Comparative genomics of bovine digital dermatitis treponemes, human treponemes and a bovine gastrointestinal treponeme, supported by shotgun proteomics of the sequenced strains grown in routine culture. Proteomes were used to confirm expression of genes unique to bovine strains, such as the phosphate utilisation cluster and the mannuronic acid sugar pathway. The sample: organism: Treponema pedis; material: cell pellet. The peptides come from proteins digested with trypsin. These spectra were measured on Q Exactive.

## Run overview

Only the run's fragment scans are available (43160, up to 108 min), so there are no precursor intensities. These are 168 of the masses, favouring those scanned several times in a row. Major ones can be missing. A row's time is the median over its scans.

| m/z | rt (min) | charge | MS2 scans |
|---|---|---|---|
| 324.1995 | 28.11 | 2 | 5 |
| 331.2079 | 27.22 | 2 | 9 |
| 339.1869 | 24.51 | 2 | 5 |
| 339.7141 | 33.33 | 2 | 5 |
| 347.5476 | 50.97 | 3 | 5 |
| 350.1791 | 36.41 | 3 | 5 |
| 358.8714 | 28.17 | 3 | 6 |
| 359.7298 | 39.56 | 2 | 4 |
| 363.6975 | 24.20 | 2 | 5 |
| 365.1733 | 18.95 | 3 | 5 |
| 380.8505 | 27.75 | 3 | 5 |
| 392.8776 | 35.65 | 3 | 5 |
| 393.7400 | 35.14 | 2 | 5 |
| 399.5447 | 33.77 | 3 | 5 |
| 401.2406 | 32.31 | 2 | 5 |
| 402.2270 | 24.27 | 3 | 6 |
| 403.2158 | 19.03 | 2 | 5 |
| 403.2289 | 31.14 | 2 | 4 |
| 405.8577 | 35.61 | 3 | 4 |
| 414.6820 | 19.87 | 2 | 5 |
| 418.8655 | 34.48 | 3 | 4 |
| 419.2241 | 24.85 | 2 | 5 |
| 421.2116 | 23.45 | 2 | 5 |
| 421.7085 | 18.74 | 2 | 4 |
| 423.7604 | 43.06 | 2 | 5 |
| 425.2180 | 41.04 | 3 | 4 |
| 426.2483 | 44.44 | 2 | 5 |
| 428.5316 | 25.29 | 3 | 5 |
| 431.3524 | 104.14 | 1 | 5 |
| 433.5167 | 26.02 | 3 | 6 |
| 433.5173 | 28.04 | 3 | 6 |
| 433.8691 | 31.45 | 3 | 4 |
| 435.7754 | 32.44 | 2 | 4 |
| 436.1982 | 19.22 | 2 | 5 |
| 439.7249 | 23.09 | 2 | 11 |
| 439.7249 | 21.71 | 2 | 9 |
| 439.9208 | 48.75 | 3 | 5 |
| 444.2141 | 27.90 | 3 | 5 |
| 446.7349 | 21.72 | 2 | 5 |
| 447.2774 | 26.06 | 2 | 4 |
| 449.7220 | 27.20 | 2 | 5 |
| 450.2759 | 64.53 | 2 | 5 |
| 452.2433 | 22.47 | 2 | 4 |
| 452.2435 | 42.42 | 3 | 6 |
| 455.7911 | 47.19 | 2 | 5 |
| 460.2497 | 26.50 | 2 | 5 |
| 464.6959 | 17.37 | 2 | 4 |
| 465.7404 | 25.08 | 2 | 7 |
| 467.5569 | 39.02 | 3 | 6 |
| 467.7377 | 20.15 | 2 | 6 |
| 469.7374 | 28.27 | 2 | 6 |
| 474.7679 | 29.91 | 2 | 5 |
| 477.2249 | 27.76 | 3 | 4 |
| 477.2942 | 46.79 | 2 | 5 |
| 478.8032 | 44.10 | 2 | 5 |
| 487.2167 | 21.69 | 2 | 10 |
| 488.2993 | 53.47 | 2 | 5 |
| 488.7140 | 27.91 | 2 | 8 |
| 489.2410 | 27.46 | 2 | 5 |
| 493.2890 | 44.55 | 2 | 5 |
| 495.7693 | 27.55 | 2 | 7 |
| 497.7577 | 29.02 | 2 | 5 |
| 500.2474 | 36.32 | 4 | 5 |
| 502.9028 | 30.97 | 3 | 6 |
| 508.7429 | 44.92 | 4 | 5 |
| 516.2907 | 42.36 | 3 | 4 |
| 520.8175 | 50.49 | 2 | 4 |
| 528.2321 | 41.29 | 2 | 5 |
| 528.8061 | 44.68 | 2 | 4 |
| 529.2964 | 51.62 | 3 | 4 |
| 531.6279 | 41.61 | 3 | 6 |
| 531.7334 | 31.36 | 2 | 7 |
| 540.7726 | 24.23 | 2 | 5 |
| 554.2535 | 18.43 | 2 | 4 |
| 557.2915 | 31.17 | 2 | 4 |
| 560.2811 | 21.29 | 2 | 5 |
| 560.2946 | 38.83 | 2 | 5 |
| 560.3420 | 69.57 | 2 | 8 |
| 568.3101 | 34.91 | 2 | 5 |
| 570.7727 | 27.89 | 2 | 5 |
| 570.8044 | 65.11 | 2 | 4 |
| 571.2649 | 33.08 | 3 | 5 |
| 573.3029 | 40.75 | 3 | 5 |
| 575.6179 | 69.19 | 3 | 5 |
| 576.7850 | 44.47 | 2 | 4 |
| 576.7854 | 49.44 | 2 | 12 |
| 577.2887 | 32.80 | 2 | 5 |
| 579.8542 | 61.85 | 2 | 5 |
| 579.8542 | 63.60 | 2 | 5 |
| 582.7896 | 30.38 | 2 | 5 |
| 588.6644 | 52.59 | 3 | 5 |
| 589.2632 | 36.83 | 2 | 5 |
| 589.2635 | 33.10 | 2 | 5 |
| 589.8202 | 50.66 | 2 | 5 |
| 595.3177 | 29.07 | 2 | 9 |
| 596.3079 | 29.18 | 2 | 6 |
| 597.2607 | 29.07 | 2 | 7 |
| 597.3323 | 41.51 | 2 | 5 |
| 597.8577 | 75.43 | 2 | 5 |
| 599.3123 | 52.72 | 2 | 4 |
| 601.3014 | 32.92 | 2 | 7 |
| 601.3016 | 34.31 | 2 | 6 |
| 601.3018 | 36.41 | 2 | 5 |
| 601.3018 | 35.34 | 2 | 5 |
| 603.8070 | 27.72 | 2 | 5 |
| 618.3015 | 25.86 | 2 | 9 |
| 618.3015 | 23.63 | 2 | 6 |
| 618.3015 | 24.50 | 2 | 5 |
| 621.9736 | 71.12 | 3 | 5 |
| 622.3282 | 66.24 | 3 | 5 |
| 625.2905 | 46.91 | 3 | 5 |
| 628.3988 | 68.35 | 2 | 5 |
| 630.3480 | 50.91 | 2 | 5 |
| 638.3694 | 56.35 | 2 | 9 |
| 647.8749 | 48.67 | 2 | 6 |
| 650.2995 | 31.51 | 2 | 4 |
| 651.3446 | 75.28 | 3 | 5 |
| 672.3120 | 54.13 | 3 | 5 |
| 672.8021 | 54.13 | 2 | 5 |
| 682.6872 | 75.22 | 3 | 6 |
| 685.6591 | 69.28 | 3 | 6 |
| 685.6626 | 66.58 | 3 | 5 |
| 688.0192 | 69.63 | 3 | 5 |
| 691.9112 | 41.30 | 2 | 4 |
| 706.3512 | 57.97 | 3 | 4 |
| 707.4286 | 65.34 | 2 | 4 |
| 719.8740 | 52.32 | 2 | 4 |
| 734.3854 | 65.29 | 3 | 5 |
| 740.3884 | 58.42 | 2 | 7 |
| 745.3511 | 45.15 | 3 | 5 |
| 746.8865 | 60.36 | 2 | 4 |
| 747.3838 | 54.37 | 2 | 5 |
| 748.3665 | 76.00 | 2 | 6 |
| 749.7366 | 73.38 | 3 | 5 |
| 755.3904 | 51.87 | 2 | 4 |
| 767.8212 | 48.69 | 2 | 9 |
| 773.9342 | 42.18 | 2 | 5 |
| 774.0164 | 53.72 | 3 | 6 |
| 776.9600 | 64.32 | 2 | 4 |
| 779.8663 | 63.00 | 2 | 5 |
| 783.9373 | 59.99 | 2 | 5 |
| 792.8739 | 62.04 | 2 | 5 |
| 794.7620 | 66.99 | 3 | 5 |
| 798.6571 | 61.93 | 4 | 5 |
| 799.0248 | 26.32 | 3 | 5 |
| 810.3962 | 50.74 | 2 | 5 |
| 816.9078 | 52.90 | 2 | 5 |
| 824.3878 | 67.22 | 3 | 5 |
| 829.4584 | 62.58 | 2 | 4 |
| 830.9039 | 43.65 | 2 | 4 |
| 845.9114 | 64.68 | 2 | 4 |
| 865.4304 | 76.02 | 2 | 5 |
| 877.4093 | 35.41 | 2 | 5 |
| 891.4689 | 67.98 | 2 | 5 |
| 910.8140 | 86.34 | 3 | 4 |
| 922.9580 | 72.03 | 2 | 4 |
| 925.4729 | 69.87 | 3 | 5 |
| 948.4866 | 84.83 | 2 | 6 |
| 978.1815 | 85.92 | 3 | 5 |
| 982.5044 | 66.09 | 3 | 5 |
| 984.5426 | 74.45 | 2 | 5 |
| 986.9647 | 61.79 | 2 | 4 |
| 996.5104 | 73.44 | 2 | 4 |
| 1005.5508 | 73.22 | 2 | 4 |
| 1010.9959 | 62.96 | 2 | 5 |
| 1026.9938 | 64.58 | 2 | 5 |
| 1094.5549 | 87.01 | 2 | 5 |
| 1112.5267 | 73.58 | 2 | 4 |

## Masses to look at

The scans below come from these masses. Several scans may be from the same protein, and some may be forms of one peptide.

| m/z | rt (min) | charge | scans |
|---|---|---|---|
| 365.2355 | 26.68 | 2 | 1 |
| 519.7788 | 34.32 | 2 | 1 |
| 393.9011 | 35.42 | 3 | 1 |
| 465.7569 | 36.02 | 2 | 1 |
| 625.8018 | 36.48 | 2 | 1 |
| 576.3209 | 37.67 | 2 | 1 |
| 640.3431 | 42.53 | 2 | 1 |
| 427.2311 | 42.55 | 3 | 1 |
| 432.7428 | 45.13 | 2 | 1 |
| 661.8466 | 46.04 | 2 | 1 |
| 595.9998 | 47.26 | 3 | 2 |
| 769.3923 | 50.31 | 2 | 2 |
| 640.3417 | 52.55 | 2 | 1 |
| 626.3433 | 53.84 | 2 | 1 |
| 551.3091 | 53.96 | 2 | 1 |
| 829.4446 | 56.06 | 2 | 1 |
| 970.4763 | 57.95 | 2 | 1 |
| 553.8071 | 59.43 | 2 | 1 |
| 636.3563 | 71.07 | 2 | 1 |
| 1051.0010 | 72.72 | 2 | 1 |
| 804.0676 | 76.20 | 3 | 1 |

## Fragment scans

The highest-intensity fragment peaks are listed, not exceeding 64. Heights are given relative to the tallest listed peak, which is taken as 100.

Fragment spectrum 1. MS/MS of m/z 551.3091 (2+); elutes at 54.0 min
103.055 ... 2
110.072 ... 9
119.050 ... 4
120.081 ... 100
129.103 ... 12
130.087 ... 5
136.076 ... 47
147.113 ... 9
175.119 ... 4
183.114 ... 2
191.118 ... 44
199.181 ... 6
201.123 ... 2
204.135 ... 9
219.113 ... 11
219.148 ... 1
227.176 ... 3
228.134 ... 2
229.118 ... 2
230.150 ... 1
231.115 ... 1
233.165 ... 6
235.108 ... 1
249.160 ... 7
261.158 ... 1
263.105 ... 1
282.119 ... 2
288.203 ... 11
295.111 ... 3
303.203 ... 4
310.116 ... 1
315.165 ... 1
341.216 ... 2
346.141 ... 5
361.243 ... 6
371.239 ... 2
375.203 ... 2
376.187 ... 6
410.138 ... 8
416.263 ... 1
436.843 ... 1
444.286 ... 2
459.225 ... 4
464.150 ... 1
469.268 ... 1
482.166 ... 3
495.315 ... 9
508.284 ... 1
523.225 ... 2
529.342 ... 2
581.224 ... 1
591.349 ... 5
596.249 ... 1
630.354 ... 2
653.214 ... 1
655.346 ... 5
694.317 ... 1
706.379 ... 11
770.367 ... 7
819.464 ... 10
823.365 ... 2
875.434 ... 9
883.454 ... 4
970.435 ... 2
Peak labels:
y1 +R: 175.119
y2 +L: 288.203
y5 +LND: 630.354
y7 +NM: 875.434
b2 +LL: 227.176
b3 +N: 341.216
a2: 199.181
What it could be:
#1 LLNMLNDLR	good
Source protein: Uncharacterized protein (TPE_0441, S5ZK42, Treponema pedis)

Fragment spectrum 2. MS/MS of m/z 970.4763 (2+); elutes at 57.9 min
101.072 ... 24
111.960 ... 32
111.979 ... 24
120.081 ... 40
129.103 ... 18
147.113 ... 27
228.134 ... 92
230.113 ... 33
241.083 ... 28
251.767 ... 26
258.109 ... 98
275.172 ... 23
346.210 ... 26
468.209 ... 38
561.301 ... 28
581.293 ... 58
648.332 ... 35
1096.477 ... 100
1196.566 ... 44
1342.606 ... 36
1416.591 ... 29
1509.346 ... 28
Peak labels:
y1 +K: 147.113
y2 +Q: 275.172
y3 +A: 346.210
y5 +SQ: 561.301
y6 +S: 648.332
b2 +QE: 258.109
y1-H2O: 129.103
b2-NH3: 241.083
b4-NH3: 468.209
b5-NH3: 581.293
a1: 101.072
a2: 230.113
LN internal: 228.134
immonium F: 120.081
What it could be:
#1 QELNLFVGEFDSSQAQK	firm
Source protein: Uncharacterized protein (TPE_0441, S5ZK42, Treponema pedis)

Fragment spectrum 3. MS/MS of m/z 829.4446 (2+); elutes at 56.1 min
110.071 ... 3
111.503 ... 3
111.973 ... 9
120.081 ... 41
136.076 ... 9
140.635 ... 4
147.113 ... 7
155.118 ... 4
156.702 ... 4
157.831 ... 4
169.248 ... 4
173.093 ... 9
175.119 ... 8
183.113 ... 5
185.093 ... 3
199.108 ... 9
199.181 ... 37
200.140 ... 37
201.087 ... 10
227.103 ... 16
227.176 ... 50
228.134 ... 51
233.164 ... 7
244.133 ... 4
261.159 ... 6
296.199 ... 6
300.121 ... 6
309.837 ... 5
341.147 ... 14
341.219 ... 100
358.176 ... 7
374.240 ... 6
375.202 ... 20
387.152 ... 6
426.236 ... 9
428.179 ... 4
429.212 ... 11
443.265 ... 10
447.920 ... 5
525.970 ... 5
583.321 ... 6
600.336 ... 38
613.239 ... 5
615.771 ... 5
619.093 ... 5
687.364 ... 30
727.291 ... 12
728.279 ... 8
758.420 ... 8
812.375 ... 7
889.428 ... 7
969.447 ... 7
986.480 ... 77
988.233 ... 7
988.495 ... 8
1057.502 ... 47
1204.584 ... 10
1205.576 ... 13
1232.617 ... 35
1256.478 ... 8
Peak labels:
y1 +K: 147.113
y3 +NI: 374.240
y5 +PE: 600.336
y6 +S: 687.364
y8 +SD: 889.428
y9 +P: 986.480
y11 +FA: 1204.584
b2 +IL: 227.176
b3 +N: 341.219
y9-NH3: 969.447
a2: 199.181
PS internal: 185.093
PE-CO internal: 199.108
LN-CO internal: 200.140
PE internal: 227.103
LN internal: 228.134
LF-CO internal: 233.164
LF internal: 261.159
PSD internal: 300.121
PEN internal: 341.147
NLF internal: 375.202
PSDS internal: 387.152
SPEN internal: 428.179
immonium F: 120.081
What it could be:
#1 ILNLFAPSDSPENIK	firm
Source protein: Uncharacterized protein (TPE_0441, S5ZK42, Treponema pedis)

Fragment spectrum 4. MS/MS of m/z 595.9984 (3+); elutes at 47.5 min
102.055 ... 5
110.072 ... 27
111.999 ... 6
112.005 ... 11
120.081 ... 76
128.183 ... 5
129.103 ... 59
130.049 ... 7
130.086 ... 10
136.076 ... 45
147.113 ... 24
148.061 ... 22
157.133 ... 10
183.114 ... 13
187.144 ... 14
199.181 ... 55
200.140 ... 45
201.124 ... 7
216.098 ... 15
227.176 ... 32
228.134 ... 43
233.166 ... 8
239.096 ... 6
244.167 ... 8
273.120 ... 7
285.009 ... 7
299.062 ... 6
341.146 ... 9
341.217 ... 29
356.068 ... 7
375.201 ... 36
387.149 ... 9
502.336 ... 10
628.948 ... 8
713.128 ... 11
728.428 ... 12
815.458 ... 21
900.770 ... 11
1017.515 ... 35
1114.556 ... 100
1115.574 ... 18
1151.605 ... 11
Against scan 3, the neutral mass is about 128.10 Da heavier. The peaks in common include scan 3's b2, b3 and y1. Shifted by that mass: that scan's y3 to 502.336 (y4 here), y5 to 728.428 (y6 here), y6 to 815.458 (y7 here), y8 to 1017.515 (y9 here), y9 to 1114.556 (y10 here).
Peak labels:
y1 +K: 147.113
y4 +NIK: 502.336
y6 +PE: 728.428
y7 +S: 815.458
y9 +SD: 1017.515
y10 +P: 1114.556
b2 +IL: 227.176
b3 +N: 341.217
y1-H2O: 129.103
y1-NH3: 130.086
a2: 199.181
LN-CO internal: 200.140
LN internal: 228.134
PEN internal: 341.146
NLF internal: 375.201
PSDS internal: 387.149
immonium E: 102.055
immonium F: 120.081
What it could be:
#1 ILNLFAPSDSPENIKK	firm
Source protein: Uncharacterized protein (TPE_0441, S5ZK42, Treponema pedis)

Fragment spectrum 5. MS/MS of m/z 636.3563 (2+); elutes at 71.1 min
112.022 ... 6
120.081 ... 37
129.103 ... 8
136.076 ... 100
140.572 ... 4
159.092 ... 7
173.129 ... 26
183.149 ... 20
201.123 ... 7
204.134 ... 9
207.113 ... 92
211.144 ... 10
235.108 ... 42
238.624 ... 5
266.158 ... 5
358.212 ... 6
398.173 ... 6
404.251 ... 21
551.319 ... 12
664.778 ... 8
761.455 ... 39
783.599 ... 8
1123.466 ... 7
Peak labels:
y2 +GK: 204.134
y4 +SL: 404.251
y5 +F: 551.319
y7 +PL: 761.455
b2 +SF: 235.108
b3 +Y: 398.173
y1-H2O: 129.103
a2: 207.113
SL-CO internal: 173.129
LP-CO internal: 183.149
SL internal: 201.123
LP internal: 211.144
PLF internal: 358.212
immonium F: 120.081
immonium Y: 136.076
What it could be:
#1 SFYLPLFSLGK	firm
Source protein: Polysaccharide deacetylase (TPE_0306, S5ZJS2, Treponema pedis)

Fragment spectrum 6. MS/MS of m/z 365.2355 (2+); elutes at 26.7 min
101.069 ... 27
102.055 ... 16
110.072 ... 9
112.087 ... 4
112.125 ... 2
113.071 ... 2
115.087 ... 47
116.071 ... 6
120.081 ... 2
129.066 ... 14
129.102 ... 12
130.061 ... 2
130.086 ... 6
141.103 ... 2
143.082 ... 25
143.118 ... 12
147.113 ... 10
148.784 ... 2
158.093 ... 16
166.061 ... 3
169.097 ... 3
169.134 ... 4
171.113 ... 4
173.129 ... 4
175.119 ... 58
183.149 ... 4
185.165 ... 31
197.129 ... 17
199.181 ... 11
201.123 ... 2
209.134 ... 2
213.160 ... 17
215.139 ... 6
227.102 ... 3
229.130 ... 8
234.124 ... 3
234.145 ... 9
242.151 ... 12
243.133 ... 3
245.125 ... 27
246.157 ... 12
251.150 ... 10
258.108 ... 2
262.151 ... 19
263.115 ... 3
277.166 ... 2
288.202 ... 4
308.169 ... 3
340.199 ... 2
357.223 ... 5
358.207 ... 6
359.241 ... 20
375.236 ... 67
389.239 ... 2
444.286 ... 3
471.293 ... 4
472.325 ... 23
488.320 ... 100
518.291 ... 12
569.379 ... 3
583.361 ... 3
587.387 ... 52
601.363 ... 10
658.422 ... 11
Peak labels:
y1 +R: 175.119
y2 +S: 262.151
y3 +I: 375.236
y4 +L: 488.320
y5 +V: 587.387
y6 +A: 658.422
b2 +AA: 143.082
b3 +V: 242.151
y1-NH3: 158.093
y2-NH3: 245.125
y3-H2O: 357.223
y3-NH3: 358.207
y4-NH3: 471.293
y5-H2O: 569.379
a2: 115.087
AV-CO internal: 143.118
AV internal: 171.113
IS-CO internal: 173.129
VL-CO internal: 185.165
IS internal: 201.123
VL internal: 213.160
immonium R-NH3: 112.087
What it could be:
#1 AAVLISR	firm
Source protein: Uncharacterized protein (TPE_0441, S5ZK42, Treponema pedis)

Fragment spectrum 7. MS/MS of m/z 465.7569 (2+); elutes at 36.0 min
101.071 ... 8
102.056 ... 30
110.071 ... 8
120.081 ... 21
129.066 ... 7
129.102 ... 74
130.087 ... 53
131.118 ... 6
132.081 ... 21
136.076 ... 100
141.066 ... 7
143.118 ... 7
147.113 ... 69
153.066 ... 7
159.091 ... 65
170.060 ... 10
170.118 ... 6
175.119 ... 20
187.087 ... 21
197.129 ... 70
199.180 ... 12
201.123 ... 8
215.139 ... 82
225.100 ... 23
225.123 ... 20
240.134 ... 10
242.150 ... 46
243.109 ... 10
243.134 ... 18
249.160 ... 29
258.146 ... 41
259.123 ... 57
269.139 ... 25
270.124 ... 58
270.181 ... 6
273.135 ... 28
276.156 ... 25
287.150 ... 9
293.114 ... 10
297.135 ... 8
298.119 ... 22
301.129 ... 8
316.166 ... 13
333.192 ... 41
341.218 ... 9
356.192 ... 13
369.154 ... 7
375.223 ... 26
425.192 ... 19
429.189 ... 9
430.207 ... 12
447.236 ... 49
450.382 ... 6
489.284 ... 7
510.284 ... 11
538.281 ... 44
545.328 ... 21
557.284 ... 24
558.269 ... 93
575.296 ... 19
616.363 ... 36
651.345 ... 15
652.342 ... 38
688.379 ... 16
Peak labels:
y1 +K: 147.113
y2 +W: 333.192
y3 +N: 447.236
y4 +Q: 575.296
y5 +I: 688.379
b2 +EL: 243.134
y1-H2O: 129.102
y1-NH3: 130.087
y2-NH3: 316.166
y3-NH3: 430.207
y4-H2O: 557.284
y4-NH3: 558.269
b2-H2O: 225.123
a1: 102.056
a2: 215.139
IQN internal: 356.192
QNW internal: 429.189
immonium Q: 101.071
immonium W: 159.091
What it could be:
#1 ELIQNWK	good
Source protein: Uncharacterized protein (TPE_0441, S5ZK42, Treponema pedis)

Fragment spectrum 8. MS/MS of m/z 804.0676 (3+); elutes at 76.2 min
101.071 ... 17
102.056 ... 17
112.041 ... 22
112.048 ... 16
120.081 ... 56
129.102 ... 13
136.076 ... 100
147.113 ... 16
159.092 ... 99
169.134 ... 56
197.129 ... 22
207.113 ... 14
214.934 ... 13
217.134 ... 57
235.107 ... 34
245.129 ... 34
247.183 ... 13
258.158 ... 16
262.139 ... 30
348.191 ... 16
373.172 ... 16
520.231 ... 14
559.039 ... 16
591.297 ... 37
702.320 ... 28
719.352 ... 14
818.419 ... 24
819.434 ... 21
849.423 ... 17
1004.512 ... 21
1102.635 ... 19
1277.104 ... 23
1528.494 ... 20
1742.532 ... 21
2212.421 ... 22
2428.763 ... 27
Peak labels:
y1 +K: 147.113
y2 +D: 262.139
y5 +SLE: 591.297
y6 +Q: 719.352
y7 +V: 818.419
y8 +W: 1004.512
b2 +YA: 235.107
b3 +L: 348.191
y1-H2O: 129.102
y3-H2O: 373.172
a2: 207.113
PF-CO internal: 217.134
PF internal: 245.129
immonium Q: 101.071
immonium E: 102.056
immonium F: 120.081
immonium Y: 136.076
immonium W: 159.092
What it could be:
#1 YALLDSEQEPFIWVQSLEDK	good
Source protein: Flagellar assembly factor FliW (fliW, S6A4R8, Treponema pedis)

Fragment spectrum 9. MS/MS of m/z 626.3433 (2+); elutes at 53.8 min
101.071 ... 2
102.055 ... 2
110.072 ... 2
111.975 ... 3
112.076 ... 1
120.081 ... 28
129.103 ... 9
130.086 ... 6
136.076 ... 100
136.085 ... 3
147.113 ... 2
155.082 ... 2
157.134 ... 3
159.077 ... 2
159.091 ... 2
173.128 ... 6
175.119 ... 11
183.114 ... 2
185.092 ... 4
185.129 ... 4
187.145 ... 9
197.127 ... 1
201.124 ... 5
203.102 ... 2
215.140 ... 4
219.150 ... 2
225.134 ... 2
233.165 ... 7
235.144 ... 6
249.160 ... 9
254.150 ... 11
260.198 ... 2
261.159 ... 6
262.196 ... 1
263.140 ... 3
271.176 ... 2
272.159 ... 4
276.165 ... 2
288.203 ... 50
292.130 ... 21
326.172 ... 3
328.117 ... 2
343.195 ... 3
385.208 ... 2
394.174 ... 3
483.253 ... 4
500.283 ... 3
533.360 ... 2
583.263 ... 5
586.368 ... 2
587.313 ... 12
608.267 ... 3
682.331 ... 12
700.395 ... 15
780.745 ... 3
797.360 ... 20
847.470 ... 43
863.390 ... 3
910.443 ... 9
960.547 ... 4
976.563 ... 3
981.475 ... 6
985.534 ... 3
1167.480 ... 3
Peak labels:
y1 +R: 175.119
y2 +I: 288.203
y4 +PD: 500.283
y5 +S: 587.313
y6 +I: 700.395
y7 +F: 847.470
y8 +I: 960.547
b3 +AGY: 292.130
y2-NH3: 271.176
y4-NH3: 483.253
a2: 101.071
IS-CO internal: 173.128
IS-H2O internal: 183.114
SP internal: 185.092
IS internal: 201.124
IF-CO internal: 233.165
IF internal: 261.159
PDI internal: 326.172
immonium F: 120.081
immonium Y: 136.076
What it could be:
#1 AGYIFISPDIR	firm
Source protein: Polysaccharide deacetylase (TPE_0306, S5ZJS2, Treponema pedis)
Probable co-eluting peptide: ASLALDVFC[+57.0215]TR/2 at m/z 626.82, with b2 159.077, b3 272.159, y2 276.165, b4 343.195, y4 583.263, y5 682.331, y6 797.360, y7 910.443

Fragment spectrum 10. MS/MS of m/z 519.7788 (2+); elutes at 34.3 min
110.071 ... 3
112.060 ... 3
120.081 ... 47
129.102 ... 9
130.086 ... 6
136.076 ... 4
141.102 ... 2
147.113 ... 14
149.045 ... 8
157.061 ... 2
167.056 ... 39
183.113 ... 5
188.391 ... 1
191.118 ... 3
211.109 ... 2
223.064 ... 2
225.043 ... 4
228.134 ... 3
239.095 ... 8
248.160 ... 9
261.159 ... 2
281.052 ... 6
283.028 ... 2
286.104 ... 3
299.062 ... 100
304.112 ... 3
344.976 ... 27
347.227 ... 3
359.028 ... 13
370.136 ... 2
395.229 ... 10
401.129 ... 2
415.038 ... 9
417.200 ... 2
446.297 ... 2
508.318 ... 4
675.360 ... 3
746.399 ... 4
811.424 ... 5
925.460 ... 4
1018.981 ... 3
Peak labels:
y1 +K: 147.113
y2 +T: 248.160
y3 +F: 395.229
y4 +L: 508.318
y7 +SSE: 811.424
y8 +N: 925.460
b2 +IN: 228.134
y1-H2O: 129.102
y1-NH3: 130.086
b2-NH3: 211.109
SSE-H2O internal: 286.104
SSE internal: 304.112
SSEL internal: 417.200
immonium F: 120.081
What it could be:
#1 INSSELFTK	firm
Source protein: Polysaccharide deacetylase (TPE_0306, S5ZJS2, Treponema pedis)

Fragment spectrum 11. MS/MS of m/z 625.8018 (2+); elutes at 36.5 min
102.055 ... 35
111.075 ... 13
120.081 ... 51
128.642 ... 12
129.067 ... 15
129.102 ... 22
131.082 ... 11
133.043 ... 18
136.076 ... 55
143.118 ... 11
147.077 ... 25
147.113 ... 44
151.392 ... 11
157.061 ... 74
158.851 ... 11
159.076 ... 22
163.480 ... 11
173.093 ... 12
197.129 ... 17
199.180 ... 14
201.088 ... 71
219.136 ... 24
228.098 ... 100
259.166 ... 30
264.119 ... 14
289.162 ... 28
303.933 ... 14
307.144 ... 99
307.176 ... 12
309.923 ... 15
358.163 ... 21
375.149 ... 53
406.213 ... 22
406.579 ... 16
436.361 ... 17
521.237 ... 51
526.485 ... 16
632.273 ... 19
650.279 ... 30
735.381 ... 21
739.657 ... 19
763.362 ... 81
Peak labels:
y1 +K: 147.113
y2 +C[+57.0215]: 307.144
y3 +V: 406.213
y4 +D: 521.237
y5 +E: 650.279
y6 +I: 763.362
b4: 375.149
y1-H2O: 129.102
y5-H2O: 632.273
b2-H2O: 157.061
b3-H2O: 228.098
a2: 147.077
SA-CO internal: 131.082
SA internal: 159.076
AE-CO internal: 173.093
AE internal: 201.088
immonium E: 102.055
immonium C(cam): 133.043
What it could be:
#1 SSAEIIEDVC[+57.0215]K	firm
Source protein: Polysaccharide deacetylase (TPE_0306, S5ZJS2, Treponema pedis)

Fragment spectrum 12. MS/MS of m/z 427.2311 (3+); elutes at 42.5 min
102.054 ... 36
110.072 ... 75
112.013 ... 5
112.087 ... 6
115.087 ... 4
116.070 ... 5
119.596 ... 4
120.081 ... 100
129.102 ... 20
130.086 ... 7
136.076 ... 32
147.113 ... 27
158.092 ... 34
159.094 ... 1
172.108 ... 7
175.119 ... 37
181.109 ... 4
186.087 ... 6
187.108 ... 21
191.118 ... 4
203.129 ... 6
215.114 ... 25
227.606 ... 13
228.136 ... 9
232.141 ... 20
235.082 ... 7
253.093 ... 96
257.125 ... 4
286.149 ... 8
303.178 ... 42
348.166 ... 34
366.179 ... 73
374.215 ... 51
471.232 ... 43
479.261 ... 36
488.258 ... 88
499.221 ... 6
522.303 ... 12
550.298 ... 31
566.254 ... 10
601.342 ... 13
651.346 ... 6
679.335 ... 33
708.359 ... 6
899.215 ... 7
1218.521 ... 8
Peak labels:
y1 +R: 175.119
y2 +G: 232.141
y3 +A: 303.178
y4 +A: 374.215
y5 +N: 488.258
y6 +L: 601.342
b2 +HD: 253.093
b3 +I: 366.179
b4 +L: 479.261
b5 +A: 550.298
b6 +E: 679.335
y1-NH3: 158.092
y2-NH3: 215.114
y3-NH3: 286.149
y5-NH3: 471.232
b2-H2O: 235.082
b3-H2O: 348.166
a5: 522.303
a6: 651.346
NA internal: 186.087
LN internal: 228.136
NAA internal: 257.125
immonium E: 102.054
immonium H: 110.072
immonium R-NH3: 112.087
y1-NH3 isotope: 159.094
What it could be:
#1 HDILAELNAAGR	firm
Source protein: Flagellar assembly factor FliW (fliW, S6A4R8, Treponema pedis)

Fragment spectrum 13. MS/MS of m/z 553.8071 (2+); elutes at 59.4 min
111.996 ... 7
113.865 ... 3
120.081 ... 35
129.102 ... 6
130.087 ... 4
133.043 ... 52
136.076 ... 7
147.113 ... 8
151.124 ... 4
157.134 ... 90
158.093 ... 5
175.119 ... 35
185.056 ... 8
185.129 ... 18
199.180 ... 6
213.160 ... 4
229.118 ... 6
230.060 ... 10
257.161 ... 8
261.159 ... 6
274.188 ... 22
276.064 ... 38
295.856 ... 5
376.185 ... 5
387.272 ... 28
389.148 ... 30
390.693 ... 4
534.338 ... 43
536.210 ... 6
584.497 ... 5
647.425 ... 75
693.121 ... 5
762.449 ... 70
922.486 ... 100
Peak labels:
y1 +R: 175.119
y2 +V: 274.188
y3 +L: 387.272
y4 +F: 534.338
y5 +L: 647.425
y6 +D: 762.449
y7 +C[+57.0215]: 922.486
b2 +AL: 185.129
y1-NH3: 158.093
y2-NH3: 257.161
a2: 157.134
LV internal: 213.160
DL internal: 229.118
LF internal: 261.159
C[+57.0215]D internal: 276.064
DLF internal: 376.185
LC[+57.0215]D internal: 389.148
immonium F: 120.081
immonium C(cam): 133.043
What it could be:
#1 ALC[+57.0215]DLFLVR	firm
Source protein: Uncharacterized protein (TPE_0441, S5ZK42, Treponema pedis)

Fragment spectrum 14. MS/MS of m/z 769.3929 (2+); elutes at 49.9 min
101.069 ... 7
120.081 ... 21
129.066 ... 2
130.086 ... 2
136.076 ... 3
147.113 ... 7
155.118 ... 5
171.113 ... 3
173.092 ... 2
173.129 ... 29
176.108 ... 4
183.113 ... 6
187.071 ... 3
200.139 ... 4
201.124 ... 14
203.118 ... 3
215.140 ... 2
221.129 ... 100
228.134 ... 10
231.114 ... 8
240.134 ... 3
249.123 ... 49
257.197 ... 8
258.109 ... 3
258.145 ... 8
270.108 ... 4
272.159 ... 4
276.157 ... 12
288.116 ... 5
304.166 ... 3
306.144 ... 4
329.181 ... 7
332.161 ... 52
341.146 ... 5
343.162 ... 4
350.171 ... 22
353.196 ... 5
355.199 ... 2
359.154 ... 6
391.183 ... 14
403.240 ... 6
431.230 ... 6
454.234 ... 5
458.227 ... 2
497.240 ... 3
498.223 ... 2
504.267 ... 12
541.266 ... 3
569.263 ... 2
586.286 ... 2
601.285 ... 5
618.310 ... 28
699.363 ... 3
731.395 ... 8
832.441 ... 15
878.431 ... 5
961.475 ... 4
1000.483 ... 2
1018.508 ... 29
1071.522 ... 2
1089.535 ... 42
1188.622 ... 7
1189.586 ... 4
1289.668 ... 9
Peak labels: -
What it could be: no peptide assigned

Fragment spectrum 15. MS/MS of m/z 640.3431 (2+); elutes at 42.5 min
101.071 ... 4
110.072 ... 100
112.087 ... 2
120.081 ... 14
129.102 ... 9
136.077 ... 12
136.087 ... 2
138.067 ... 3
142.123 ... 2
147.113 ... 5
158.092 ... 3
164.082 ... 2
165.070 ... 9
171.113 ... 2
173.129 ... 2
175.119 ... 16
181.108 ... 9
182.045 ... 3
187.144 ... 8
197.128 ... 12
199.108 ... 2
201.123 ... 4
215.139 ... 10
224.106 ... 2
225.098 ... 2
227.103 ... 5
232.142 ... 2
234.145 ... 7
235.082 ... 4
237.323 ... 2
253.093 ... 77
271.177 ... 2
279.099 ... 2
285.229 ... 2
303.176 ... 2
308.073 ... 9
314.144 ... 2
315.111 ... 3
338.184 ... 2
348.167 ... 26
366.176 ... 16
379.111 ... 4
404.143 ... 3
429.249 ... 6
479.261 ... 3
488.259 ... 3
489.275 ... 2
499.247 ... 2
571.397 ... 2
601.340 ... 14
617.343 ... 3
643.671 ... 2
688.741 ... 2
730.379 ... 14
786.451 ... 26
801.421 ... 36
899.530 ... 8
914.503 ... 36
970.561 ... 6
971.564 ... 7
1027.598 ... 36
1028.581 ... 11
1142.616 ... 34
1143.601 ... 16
Same neutral mass as scan 12, in a different charge state and at about the same time. Recurring here: that scan's b2, b3, b4, y1, y2, y3, y5 and y6.
Peak labels:
y1 +R: 175.119
y2 +G: 232.142
y3 +A: 303.176
y5 +NA: 488.259
y6 +L: 601.340
y7 +E: 730.379
y8 +A: 801.421
y9 +L: 914.503
y10 +I: 1027.598
y11 +D: 1142.616
b2 +HD: 253.093
b3 +I: 366.176
b4 +L: 479.261
y1-NH3: 158.092
b2-H2O: 235.082
b3-H2O: 348.167
a2: 225.098
a3: 338.184
NAAG internal: 314.144
immonium H: 110.072
immonium R-NH3: 112.087
What it could be:
#1 HDILAELNAAGR	firm
Source protein: Flagellar assembly factor FliW (fliW, S6A4R8, Treponema pedis)

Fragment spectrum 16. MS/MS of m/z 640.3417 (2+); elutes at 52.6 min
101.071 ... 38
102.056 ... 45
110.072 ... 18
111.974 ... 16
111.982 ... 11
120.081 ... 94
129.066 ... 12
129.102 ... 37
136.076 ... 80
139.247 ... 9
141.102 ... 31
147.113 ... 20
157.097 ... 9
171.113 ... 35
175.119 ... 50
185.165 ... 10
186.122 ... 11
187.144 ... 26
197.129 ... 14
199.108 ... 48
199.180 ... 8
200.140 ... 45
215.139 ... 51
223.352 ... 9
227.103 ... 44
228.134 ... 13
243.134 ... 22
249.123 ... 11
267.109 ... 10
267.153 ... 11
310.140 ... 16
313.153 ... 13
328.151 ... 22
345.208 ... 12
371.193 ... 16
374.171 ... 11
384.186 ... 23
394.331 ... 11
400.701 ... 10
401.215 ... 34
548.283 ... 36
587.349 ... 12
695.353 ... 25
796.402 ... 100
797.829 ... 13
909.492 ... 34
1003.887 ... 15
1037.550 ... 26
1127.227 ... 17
Peak labels:
y1 +R: 175.119
y3 +PE: 401.215
y4 +F: 548.283
y5 +F: 695.353
y6 +T: 796.402
y7 +L: 909.492
y8 +Q: 1037.550
b2 +IE: 243.134
b3 +Q: 371.193
y3-NH3: 384.186
a2: 215.139
FPE internal: 374.171
immonium Q: 101.071
immonium E: 102.056
immonium F: 120.081
What it could be:
#1 IEQLTFFPER	firm
Source protein: Polysaccharide deacetylase (TPE_0306, S5ZJS2, Treponema pedis)

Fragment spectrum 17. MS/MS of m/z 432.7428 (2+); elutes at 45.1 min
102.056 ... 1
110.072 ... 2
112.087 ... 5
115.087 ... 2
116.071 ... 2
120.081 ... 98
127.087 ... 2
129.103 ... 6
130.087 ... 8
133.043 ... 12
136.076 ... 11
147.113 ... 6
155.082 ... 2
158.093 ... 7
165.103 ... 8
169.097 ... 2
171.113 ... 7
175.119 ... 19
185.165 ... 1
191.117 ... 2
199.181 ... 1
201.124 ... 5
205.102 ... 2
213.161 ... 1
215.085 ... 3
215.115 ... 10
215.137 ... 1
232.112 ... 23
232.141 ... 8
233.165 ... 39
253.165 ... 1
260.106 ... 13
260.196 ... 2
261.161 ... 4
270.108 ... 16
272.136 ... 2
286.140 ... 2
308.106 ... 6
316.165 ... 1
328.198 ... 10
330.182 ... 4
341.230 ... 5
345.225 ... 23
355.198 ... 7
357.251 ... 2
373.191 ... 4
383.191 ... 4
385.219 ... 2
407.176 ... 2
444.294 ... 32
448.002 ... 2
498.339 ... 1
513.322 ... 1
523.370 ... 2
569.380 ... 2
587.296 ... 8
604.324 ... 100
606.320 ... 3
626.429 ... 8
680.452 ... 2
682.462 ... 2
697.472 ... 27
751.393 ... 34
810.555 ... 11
Peak labels:
y1 +R: 175.119
y2 +G: 232.141
y3 +L: 345.225
y4 +V: 444.294
y5 +C[+57.0215]: 604.324
y6 +F: 751.393
b2 +LF: 261.161
y1-NH3: 158.093
y2-NH3: 215.115
y3-NH3: 328.198
y5-NH3: 587.296
a2: 233.165
LG internal: 171.113
VL-CO internal: 185.165
VL internal: 213.161
C[+57.0215]V-CO internal: 232.112
C[+57.0215]V internal: 260.106
FC[+57.0215] internal: 308.106
C[+57.0215]VL internal: 373.191
FC[+57.0215]V internal: 407.176
immonium R-NH3: 112.087
immonium F: 120.081
immonium C(cam): 133.043
What it could be:
#1 LFC[+57.0215]VLGR	firm
Source protein: Undecaprenyl-diphosphatase (uppP, S6A869, Treponema pedis)

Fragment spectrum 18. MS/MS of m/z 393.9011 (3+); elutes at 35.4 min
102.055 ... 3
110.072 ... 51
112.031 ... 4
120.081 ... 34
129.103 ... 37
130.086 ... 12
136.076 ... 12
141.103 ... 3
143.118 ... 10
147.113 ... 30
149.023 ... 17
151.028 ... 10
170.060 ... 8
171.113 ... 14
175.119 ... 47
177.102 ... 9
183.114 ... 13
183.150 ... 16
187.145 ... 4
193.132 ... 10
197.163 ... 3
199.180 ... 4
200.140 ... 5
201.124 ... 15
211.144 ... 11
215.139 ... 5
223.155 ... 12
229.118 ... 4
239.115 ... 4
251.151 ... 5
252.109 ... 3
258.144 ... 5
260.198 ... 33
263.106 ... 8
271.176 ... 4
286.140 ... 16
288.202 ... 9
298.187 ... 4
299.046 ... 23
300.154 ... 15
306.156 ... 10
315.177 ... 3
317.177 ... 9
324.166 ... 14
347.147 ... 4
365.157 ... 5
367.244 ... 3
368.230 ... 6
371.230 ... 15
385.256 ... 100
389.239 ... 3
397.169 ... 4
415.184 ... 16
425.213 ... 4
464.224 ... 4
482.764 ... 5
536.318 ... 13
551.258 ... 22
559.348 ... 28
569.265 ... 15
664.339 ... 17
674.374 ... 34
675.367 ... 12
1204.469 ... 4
Peak labels:
y1 +R: 175.119
y2 +I: 288.202
y3 +P: 385.256
y3^2: 193.132
b3 +SVH: 324.166
b4 +T: 425.213
b6 +GS: 569.265
y2-NH3: 271.176
y3-H2O: 367.244
y3-NH3: 368.230
b3-H2O: 306.156
b5-H2O: 464.224
b6-H2O: 551.258
b7-H2O: 664.339
GSI internal: 258.144
GSII internal: 371.230
immonium H: 110.072
What it could be:
#1 SVHTGSIIPIR	firm
Source protein: Polysaccharide deacetylase (TPE_0306, S5ZJS2, Treponema pedis)

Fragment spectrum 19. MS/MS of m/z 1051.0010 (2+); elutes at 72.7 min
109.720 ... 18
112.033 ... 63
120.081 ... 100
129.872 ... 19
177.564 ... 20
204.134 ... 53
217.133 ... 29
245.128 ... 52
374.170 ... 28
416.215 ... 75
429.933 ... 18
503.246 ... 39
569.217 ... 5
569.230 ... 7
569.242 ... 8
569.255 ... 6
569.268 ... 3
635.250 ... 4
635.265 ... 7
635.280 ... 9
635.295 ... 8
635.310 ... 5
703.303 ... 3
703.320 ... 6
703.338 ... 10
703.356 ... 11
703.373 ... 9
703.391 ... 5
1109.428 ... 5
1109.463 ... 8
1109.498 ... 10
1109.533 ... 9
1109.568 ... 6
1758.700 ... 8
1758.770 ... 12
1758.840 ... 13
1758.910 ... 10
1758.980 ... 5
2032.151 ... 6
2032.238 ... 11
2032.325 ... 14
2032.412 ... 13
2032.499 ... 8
Peak labels:
y2 +GK: 204.134
y4 +PD: 416.215
y5 +S: 503.246
y7 +SI: 703.356
b2 +FP: 245.128
a2: 217.133
PFE internal: 374.170
PFEFN internal: 635.280
immonium F: 120.081
What it could be:
#1 FPFEFNPASDFVSISPDGK	good
Source protein: Polysaccharide deacetylase (TPE_0306, S5ZJS2, Treponema pedis)

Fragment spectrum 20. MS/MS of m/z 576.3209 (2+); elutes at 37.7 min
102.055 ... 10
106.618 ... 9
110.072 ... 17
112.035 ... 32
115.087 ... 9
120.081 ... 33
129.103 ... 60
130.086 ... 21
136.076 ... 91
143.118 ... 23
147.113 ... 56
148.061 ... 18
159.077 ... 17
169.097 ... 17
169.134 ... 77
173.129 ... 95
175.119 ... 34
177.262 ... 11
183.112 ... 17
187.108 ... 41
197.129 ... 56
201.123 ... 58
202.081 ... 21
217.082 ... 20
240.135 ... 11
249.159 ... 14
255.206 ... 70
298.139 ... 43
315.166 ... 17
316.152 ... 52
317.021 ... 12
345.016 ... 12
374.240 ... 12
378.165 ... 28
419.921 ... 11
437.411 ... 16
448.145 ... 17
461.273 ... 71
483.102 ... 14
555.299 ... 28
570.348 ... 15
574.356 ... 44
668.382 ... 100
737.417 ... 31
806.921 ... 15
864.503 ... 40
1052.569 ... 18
Peak labels:
y1 +K: 147.113
y3 +NL: 374.240
y4 +S: 461.273
y5 +I: 574.356
y6 +Y: 737.417
y9 +TDV: 1052.569
b2 +VT: 201.123
b3 +D: 316.152
y1-H2O: 129.103
y1-NH3: 130.086
b2-H2O: 183.112
b3-H2O: 298.139
a2: 173.129
ISN internal: 315.166
DVY internal: 378.165
immonium Y: 136.076
What it could be:
#1 VTDVYISNLK	firm
Source protein: Uncharacterized protein (TPE_0441, S5ZK42, Treponema pedis)

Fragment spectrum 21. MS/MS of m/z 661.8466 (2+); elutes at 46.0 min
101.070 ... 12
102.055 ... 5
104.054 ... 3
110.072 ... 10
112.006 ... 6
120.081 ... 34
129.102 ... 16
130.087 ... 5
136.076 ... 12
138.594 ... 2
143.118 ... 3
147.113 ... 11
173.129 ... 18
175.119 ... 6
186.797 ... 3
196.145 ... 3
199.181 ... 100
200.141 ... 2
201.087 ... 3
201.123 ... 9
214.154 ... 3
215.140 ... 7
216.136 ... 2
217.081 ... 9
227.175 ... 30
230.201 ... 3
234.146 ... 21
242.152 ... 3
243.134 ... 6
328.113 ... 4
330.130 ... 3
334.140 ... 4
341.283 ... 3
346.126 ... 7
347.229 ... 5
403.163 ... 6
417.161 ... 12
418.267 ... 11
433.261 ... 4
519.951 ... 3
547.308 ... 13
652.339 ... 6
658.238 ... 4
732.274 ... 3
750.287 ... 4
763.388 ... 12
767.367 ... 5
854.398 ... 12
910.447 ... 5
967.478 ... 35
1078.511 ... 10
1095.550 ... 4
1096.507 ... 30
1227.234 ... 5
Peak labels:
y1 +K: 147.113
y2 +S: 234.146
y3 +I: 347.229
y4 +A: 418.267
y5 +E: 547.308
y7 +SE: 763.388
y8 +F: 910.447
y9 +G: 967.478
y10 +E: 1096.507
b2 +LL: 227.175
y1-H2O: 129.102
y1-NH3: 130.087
y2-H2O: 216.136
y10-H2O: 1078.511
a2: 199.181
IS-CO internal: 173.129
EA internal: 201.087
IS internal: 201.123
LE-CO internal: 215.140
SE internal: 217.081
LE internal: 243.134
SEE-H2O internal: 328.113
EEA internal: 330.130
EGF internal: 334.140
SEE internal: 346.126
SEEA internal: 417.161
immonium E: 102.055
immonium F: 120.081
What it could be:
#1 LLEGFSEEAISK	firm
Source protein: Uncharacterized protein (TPE_0441, S5ZK42, Treponema pedis)

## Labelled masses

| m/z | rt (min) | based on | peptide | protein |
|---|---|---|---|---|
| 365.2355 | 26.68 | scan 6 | AAVLISR | Uncharacterized protein (S5ZK42) |
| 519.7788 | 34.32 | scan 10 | INSSELFTK | Polysaccharide deacetylase (S5ZJS2) |
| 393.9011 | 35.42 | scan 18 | SVHTGSIIPIR | Polysaccharide deacetylase (S5ZJS2) |
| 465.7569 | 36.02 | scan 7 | ELIQNWK | Uncharacterized protein (S5ZK42) |
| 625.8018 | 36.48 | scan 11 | SSAEIIEDVC[+57.0215]K | Polysaccharide deacetylase (S5ZJS2) |
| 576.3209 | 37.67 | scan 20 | VTDVYISNLK | Uncharacterized protein (S5ZK42) |
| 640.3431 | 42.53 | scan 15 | HDILAELNAAGR | fliW |
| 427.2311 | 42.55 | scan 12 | HDILAELNAAGR | fliW |
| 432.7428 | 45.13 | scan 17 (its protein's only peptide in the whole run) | LFC[+57.0215]VLGR | uppP (rests on one peptide) |
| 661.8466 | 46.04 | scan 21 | LLEGFSEEAISK | Uncharacterized protein (S5ZK42) |
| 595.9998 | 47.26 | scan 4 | ILNLFAPSDSPENIKK | Uncharacterized protein (S5ZK42) |
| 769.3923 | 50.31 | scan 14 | no label | - |
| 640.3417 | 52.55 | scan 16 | IEQLTFFPER | Polysaccharide deacetylase (S5ZJS2) |
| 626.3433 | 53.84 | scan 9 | AGYIFISPDIR | Polysaccharide deacetylase (S5ZJS2) |
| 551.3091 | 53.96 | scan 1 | LLNMLNDLR | Uncharacterized protein (S5ZK42) |
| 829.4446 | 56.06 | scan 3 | ILNLFAPSDSPENIK | Uncharacterized protein (S5ZK42) |
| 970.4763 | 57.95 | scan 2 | QELNLFVGEFDSSQAQK | Uncharacterized protein (S5ZK42) |
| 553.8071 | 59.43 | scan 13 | ALC[+57.0215]DLFLVR | Uncharacterized protein (S5ZK42) |
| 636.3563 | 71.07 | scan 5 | SFYLPLFSLGK | Polysaccharide deacetylase (S5ZJS2) |
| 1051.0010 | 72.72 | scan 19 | FPFEFNPASDFVSISPDGK | Polysaccharide deacetylase (S5ZJS2) |
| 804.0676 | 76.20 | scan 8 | YALLDSEQEPFIWVQSLEDK | fliW |

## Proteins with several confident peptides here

- Scans 1, 2, 3, 4, 6, 7, 13, 20 and 21: 9 peptides of Uncharacterized protein (TPE_0441, S5ZK42, Treponema pedis). These scans cover residues 12-27, 100-111, 128-144, 237-245, 274-283, 302-308, 360-368 and 471-477 of its 512 residues.
- Scans 5, 9, 10, 11, 16, 18 and 19: 7 peptides of Polysaccharide deacetylase (TPE_0306, S5ZJS2, Treponema pedis). These scans cover residues 64-73, 234-253, 258-276, 684-694 and 713-734 of its 773 residues.
- Scans 8, 12 and 15: 2 peptides of Flagellar assembly factor FliW (fliW, S6A4R8, Treponema pedis). These scans cover residues 37-56 and 138-149 of its 150 residues.